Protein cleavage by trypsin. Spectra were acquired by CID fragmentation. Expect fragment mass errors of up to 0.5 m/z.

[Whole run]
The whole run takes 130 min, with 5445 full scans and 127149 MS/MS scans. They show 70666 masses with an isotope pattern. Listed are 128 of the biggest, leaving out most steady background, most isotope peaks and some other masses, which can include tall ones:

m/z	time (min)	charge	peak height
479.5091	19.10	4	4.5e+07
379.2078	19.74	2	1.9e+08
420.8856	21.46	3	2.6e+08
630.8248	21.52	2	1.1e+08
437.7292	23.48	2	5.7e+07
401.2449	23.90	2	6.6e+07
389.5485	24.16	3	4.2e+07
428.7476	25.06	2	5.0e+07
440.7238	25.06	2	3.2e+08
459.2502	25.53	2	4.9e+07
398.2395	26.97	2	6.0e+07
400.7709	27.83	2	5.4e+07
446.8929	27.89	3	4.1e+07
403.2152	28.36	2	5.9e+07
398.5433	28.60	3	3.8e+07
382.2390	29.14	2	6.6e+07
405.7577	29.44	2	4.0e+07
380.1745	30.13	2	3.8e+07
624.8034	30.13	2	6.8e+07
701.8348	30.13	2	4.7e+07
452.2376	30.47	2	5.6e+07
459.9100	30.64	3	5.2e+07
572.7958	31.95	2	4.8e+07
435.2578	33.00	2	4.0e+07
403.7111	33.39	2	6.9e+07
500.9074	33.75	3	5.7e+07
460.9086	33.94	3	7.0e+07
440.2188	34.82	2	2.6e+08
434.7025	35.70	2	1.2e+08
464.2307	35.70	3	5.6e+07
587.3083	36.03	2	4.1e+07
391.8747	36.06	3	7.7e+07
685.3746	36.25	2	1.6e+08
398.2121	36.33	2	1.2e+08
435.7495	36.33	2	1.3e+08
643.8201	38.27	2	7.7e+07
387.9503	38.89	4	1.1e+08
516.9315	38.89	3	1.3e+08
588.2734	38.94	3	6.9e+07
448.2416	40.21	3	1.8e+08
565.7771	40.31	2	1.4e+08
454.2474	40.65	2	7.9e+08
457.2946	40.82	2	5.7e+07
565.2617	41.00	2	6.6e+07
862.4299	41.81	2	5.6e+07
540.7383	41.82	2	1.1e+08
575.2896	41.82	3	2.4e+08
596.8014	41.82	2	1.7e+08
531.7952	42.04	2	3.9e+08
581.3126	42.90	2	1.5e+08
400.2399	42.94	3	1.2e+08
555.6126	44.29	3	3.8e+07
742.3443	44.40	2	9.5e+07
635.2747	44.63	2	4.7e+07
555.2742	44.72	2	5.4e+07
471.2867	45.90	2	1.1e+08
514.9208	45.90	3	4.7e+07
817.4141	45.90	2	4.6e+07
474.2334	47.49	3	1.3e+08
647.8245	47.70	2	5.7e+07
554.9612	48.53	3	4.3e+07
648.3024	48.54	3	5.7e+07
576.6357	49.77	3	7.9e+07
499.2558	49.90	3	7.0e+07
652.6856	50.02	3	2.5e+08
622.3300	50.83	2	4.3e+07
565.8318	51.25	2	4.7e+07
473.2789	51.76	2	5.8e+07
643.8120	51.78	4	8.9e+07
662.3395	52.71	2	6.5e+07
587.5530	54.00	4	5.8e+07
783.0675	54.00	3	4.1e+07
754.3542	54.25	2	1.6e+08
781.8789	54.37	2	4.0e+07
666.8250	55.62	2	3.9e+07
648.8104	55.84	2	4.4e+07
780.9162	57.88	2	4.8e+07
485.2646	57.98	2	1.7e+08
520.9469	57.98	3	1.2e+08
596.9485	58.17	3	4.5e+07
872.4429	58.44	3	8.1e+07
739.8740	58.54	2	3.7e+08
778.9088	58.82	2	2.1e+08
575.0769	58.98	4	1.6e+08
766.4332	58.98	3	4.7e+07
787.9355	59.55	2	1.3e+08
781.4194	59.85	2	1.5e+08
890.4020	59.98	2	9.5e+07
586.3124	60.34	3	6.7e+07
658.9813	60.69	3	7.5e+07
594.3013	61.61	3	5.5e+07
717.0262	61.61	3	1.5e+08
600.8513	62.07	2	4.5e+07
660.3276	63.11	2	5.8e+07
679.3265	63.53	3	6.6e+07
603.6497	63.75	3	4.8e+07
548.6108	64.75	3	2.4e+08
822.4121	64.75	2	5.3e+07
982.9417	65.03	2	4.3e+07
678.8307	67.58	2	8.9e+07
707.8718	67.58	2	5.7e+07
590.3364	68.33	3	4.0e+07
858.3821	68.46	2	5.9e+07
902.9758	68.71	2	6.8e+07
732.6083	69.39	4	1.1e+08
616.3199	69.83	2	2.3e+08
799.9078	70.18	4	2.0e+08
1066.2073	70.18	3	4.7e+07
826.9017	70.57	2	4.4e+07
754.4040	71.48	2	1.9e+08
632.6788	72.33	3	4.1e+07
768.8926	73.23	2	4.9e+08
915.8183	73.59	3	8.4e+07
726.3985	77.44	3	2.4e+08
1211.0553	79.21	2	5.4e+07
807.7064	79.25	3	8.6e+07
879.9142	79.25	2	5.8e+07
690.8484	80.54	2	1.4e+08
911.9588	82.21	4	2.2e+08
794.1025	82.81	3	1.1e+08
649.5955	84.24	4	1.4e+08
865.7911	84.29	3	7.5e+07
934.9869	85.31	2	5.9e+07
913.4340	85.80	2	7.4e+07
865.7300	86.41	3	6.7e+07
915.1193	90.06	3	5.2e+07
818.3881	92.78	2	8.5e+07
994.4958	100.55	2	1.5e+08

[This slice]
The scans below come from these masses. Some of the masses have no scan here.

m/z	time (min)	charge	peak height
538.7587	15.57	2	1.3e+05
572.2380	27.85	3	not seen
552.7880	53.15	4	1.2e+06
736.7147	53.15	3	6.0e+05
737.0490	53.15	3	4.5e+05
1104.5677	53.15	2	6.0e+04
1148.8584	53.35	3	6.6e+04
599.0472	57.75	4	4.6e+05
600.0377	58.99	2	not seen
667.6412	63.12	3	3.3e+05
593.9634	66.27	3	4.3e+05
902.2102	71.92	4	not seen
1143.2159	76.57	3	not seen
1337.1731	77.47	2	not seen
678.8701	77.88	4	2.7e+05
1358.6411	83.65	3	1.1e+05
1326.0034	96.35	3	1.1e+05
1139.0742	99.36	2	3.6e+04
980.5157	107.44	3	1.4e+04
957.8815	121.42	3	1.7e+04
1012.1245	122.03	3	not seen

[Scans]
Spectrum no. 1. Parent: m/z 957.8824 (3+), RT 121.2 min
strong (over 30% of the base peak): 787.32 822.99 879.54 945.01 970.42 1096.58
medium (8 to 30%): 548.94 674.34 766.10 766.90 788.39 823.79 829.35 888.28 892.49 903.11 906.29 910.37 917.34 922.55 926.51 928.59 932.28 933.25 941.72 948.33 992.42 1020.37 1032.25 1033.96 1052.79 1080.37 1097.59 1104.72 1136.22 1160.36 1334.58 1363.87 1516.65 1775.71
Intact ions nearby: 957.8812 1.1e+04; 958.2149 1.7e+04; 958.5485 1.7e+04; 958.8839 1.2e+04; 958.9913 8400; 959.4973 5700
Peaks accounted for: y7 (787.32); y10 +PVI (1096.58); y10 2+ (548.94); b11 (1334.58); b15 (1775.71); b15 2+ (888.28); b14-H2O 2+ (822.99); b15-H2O 2+ (879.54); b18-H2O 2+ (1033.96); y10 M+1 (1097.59)
Proposed peptide: ALDFTQWLM[+15.9949]VLKISLPVIGLDELLK
Match probability: 0.60

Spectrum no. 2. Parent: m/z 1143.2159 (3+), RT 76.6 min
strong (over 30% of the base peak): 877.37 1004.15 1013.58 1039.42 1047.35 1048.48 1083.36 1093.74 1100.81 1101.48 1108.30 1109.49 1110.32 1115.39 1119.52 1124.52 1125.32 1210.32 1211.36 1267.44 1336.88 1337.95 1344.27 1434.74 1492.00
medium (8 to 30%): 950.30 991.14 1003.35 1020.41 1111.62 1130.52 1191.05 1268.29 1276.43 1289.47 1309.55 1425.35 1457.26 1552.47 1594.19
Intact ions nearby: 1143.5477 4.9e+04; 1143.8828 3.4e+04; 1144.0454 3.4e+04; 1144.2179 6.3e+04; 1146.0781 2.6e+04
Peaks accounted for: y8 (877.37); y10 +GI (1047.35); y11 +Y (1210.32); y12 +V (1309.55); y29 2+ (1594.19); b20 2+ (1109.49); b21 2+ +Y (1191.05); b23 2+ +GI (1276.43); b26 2+ +DAM (1434.74); b27 2+ +N (1492.00); y10 M+1 (1048.48); y11 M+1 (1211.36)
Proposed peptide: LQEESDLELAKETFGVNNTVYGIDAMNPSSR
Match probability: 0.60

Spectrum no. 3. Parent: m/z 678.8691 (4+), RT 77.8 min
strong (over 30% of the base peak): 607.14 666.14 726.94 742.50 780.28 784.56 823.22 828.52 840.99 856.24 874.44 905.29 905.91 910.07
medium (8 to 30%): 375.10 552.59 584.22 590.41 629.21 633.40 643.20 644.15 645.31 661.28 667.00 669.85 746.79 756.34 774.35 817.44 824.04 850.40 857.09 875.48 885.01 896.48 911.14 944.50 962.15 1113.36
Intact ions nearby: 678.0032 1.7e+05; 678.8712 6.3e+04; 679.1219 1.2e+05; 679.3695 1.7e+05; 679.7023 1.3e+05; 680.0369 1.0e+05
Peaks accounted for: y3 +EVK (375.10); y8 (944.50); b14 2+ (746.79); b15 2+ +Y (828.52); b16 2+ +L (885.01); b16 3+ (590.41); b20 2+ (1113.36); b20 3+ (742.50); b21 3+ +L (780.28); b22 3+ or y14 2+ (823.22)
Proposed peptide: KSPTGPLDRDALLQYLEQQALEVK
Match probability: 0.90

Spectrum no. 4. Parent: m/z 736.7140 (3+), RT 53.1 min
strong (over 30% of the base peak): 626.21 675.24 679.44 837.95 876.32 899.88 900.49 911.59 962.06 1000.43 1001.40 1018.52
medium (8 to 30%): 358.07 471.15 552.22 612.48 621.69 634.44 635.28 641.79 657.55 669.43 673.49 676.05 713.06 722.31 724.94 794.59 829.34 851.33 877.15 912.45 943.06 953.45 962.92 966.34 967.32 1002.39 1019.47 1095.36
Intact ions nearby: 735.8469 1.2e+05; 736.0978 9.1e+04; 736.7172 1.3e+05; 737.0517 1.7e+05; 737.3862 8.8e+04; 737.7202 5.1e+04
Peaks accounted for: y4 (552.22); y6 +GL (722.31); y7 +E (851.33); y8 +D (966.34); y9 +E (1095.36); y10 2+ +K (612.48); y11 2+ +N (669.43); y13 2+ +HL (794.59); y14 2+ +S (837.95); y15 2+ +F (911.59); y16 2+ +T (962.06); y16 3+ (641.79); y17 2+ +L (1018.52); y18 3+ +T (713.06); b11 2+ (621.69); b12 2+ or y17 3+ (679.44); y8 M+1 (967.32)
Proposed peptide: ATLTFSHLNKEDEGLYTIR
Match probability: 0.99

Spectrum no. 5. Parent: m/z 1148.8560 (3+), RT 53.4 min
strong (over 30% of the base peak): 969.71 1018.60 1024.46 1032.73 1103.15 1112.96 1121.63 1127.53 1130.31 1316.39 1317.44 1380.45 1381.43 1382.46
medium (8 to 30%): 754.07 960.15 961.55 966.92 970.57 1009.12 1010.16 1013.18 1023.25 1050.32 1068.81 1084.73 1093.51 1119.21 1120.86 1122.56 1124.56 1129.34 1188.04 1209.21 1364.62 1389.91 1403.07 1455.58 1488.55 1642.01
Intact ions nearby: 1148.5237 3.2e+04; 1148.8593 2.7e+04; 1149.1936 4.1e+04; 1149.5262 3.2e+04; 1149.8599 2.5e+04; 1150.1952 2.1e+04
Peaks accounted for: y12 (1380.45); y17 2+ (969.71); y23 2+ (1364.62); b12 2+ (754.07); b17 2+ (1032.73); b26 3+ (1009.12); b12-H2O (1488.55); b16-H2O 2+ (966.92); y12 M+1 (1381.43)
Proposed peptide: ESEKENYLSEHC[+57.0215]PPLHIPGSM[+15.9949]SEVQELC[+57.0215]K selected as M+1
Match probability: 0.45
Other possibilities: ESEKENYLSEHC[+57.0215]PPLHIP[+15.9949]GSMSEVQ[+0.9840]ELC[+57.0215]K (0.10)

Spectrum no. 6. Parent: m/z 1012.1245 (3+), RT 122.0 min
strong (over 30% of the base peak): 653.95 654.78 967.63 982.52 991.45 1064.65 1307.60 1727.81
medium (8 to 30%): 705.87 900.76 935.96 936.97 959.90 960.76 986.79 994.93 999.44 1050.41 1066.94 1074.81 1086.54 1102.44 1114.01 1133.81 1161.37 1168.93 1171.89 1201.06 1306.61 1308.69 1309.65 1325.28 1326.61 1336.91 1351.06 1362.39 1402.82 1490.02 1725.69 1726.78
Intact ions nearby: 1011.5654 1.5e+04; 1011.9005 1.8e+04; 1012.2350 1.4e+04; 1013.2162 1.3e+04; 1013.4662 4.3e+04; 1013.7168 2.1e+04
Peaks accounted for: nothing assigned
Proposed peptide: unknown

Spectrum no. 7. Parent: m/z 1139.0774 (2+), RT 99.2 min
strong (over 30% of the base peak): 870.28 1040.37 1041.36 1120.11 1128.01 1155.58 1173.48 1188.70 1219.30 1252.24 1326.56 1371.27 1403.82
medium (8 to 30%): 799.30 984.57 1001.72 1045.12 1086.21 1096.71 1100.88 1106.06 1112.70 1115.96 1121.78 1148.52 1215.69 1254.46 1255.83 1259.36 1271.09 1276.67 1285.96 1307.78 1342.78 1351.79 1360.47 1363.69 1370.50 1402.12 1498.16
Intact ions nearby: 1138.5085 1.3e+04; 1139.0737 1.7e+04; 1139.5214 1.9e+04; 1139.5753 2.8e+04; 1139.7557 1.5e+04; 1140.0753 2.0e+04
Peaks accounted for: y7 (799.30); y8 +A (870.28); y10 +GL (1040.37); y12 +TL (1254.46); y13-H2O (1307.78); b13-H2O (1276.67); y10 M+1 (1041.36)
Proposed peptide: LAACFLDSMATLGLAAYGYGIR
Match probability: 0.45

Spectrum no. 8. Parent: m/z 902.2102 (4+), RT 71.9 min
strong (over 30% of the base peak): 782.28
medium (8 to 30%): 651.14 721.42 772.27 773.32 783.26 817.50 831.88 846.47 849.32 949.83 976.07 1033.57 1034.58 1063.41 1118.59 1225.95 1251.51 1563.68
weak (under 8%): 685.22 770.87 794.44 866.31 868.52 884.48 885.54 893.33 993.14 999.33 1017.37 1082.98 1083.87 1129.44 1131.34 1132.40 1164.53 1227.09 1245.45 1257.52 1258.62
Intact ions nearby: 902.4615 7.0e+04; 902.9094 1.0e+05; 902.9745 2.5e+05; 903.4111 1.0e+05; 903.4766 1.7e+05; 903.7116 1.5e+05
Peaks accounted for: y18 2+ (976.07); y18 3+ (651.14); y20 2+ +VN[+0.9840] (1082.98); y21 2+ +A (1118.59); y24 3+ +PVL (849.32); y32 3+ (1129.44); b12 (1257.52); b14 2+ +LA (721.42); y7-H2O (773.32); b30-H2O 2+ (1563.68); y15 2+ or a8 (817.50); y19 2+ or a10 (1033.57); b12 M+1 (1258.62)
Proposed peptide: YGVGEPLESEPVLAVN[+0.9840]PYGPPDPPKNPEVTTITK
Match probability: 0.55
Other possibilities: YGVGEPLESEPVLAVNPYGPPDPPKN[+0.9840]PEVTTITK (0.25)

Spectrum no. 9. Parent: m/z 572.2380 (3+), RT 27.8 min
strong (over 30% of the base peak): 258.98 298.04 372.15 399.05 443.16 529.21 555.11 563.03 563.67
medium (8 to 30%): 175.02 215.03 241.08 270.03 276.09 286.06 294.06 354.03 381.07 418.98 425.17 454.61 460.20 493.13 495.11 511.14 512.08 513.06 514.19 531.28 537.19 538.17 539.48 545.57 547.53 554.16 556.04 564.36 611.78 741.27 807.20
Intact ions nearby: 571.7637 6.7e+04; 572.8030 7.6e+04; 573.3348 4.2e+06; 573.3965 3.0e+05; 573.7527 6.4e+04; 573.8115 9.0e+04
Peaks accounted for: y5 (493.13); y8 +DAQ (807.20); b2 +RH (294.06); b8 2+ (454.61); b11 2+ +DAQ (611.78); b14 2+ +GAM (741.27); b2-H2O (276.09); b3-H2O (443.16); b11-H3PO4 2+ (563.03)
Proposed peptide: RHS[+79.9663]GDFGADAQGAMSK
Match probability: 0.60

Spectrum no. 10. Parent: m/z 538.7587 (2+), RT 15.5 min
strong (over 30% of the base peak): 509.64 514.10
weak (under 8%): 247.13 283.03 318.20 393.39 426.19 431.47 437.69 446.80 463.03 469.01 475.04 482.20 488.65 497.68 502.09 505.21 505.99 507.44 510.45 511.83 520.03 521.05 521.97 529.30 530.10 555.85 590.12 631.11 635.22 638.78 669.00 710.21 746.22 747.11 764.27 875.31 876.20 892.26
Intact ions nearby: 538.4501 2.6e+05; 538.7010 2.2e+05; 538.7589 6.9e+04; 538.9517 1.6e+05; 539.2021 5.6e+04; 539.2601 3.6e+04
Peaks accounted for: y6 (764.27); y7 2+ +Q (446.80); y6-H2O (746.22); y7-H2O 2+ (437.69); y6-H2O M+1 (747.11)
Proposed peptide: LAQEEETEK
Match probability: 0.90

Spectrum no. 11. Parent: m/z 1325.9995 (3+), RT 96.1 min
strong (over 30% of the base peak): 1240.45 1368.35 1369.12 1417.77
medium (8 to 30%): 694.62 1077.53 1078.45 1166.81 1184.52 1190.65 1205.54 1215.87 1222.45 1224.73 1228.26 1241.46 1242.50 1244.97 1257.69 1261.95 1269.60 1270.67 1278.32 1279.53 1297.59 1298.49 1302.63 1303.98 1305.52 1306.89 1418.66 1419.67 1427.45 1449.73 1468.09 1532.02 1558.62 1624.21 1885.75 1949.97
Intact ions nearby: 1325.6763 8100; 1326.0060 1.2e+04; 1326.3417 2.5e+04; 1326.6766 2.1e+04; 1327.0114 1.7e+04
Peaks accounted for: y9 (1077.53); y10 +L (1190.65); y11 +D (1305.52); y21 2+ (1184.52); y25 2+ (1368.35); y26 2+ +V (1417.77); y28 2+ +EV (1532.02); y30 2+ +PS (1624.21); b13 (1240.45); b14 +G (1297.59); b29 2+ (1449.73); b13-H2O (1222.45); a14 (1269.60); b14-H2O or b26 2+ (1279.53); y9 M+1 (1078.45); b13 M+1 (1241.46); b14 M+1 (1298.49)
Proposed peptide: NAVGSVSNPSEVVGPITC[+57.0215]IDSYGGPVIDLPLEYTEVVK selected as M+1
Match probability: 0.50
Other possibilities: NAVGSVSN[+0.9840]PSEVVGPITC[+57.0215]IDSYGGPVIDLPLEYTEVVK (0.15); N[+0.9840]AVGSVSNPSEVVGPITC[+57.0215]IDSYGGPVIDLPLEYTEVVK (0.15)

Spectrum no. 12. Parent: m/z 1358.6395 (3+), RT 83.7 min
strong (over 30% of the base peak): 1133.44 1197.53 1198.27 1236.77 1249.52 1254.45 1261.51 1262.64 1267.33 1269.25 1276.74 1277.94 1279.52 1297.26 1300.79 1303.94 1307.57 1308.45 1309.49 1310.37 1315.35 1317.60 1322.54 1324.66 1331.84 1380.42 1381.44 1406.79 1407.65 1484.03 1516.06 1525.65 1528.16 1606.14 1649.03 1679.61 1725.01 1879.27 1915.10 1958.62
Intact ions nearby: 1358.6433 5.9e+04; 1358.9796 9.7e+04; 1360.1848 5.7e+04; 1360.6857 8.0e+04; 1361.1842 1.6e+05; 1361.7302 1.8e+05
Peaks accounted for: nothing assigned
Proposed peptide: none found

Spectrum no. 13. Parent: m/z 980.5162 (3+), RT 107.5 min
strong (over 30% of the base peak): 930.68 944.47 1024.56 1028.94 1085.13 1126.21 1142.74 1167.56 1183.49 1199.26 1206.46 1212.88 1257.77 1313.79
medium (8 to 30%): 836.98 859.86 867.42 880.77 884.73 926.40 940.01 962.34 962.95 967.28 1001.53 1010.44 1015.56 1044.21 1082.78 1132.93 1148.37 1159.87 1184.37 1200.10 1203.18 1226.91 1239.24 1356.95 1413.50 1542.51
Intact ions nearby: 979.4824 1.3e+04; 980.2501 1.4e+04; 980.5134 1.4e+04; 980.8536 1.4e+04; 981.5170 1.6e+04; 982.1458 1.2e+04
Peaks accounted for: b10 (926.40); b23 2+ (1148.37); b24 2+ +E (1212.88); y24-H2O 2+ (1239.24); b13 or y10 (1183.49)
Proposed peptide: VDTQPGAAGEAVSEALC[+57.0215]VVLNNVELVRK selected as M+1
Match probability: 0.25
Other possibilities: LLHGAEGTGRLTGM[+15.9949]FRPRPVSTGDLER (0.15)

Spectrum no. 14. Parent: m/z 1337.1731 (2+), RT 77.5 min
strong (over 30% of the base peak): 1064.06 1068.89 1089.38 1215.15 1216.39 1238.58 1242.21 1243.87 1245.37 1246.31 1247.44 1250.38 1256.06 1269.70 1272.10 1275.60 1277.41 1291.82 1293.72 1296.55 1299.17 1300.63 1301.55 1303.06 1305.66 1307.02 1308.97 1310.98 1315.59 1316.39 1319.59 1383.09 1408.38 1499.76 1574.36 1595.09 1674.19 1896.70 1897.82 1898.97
Peaks accounted for: nothing assigned
Proposed peptide: not identified

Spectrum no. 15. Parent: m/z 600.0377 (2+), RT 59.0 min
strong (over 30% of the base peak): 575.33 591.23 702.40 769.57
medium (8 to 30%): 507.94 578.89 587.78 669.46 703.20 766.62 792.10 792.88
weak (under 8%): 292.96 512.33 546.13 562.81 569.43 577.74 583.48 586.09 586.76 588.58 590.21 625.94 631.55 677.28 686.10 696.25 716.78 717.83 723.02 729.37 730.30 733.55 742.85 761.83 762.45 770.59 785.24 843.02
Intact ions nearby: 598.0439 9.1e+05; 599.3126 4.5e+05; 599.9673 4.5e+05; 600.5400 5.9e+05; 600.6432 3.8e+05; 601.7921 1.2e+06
Peaks accounted for: nothing assigned
Proposed peptide: no confident match

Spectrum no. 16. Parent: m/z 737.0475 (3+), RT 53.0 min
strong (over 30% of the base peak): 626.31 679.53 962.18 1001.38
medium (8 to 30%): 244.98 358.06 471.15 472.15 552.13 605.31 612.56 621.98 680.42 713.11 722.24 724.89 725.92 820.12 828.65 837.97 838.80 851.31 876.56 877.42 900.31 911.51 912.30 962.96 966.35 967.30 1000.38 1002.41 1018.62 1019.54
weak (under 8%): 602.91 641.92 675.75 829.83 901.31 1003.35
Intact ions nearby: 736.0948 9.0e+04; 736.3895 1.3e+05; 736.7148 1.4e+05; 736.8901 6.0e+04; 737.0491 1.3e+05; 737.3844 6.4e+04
Peaks accounted for: y4 (552.13); y6 +GL (722.24); y7 +E (851.31); y8 +D (966.35); y14 2+ (837.97); y15 2+ +F (911.51); y16 2+ +T (962.18); y16 3+ (641.92); y17 2+ +L (1018.62); y18 3+ +T (713.11); b11 2+ (621.98); y10 2+ or b11-H2O 2+ (612.56); b12 2+ or y17 3+ (679.53); b15 2+ or y14-H2O 2+ (828.65)
Proposed peptide: ATLTFSHLNKEDEGLYTIR selected as M+1
Match probability: 0.90

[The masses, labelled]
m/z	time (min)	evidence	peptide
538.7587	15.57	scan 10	LAQEEETEK
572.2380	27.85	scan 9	RHS[+79.9663]GDFGADAQGAMSK (uncertain)
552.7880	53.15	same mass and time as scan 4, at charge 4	ATLTFSHLNKEDEGLYTIR
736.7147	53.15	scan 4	ATLTFSHLNKEDEGLYTIR
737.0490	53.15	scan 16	ATLTFSHLNKEDEGLYTIR selected as M+1
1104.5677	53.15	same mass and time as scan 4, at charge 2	ATLTFSHLNKEDEGLYTIR
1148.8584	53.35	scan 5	ESEKENYLSEHC[+57.0215]PPLHIPGSM[+15.9949]SEVQELC[+57.0215]K selected as M+1 (only a guess)
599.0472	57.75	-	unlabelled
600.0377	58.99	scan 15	unlabelled
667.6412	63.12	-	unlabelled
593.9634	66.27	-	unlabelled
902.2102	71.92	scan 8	YGVGEPLESEPVLAVN[+0.9840]PYGPPDPPKNPEVTTITK (uncertain)
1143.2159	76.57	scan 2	LQEESDLELAKETFGVNNTVYGIDAMNPSSR (uncertain)
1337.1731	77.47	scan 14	unlabelled
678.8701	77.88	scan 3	KSPTGPLDRDALLQYLEQQALEVK
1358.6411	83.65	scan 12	unlabelled
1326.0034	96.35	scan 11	NAVGSVSNPSEVVGPITC[+57.0215]IDSYGGPVIDLPLEYTEVVK selected as M+1 (only a guess)
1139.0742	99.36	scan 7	LAACFLDSMATLGLAAYGYGIR (only a guess)
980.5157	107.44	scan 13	VDTQPGAAGEAVSEALC[+57.0215]VVLNNVELVRK selected as M+1 (only a guess)
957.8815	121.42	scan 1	ALDFTQWLM[+15.9949]VLKISLPVIGLDELLK (uncertain)
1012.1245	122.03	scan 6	unlabelled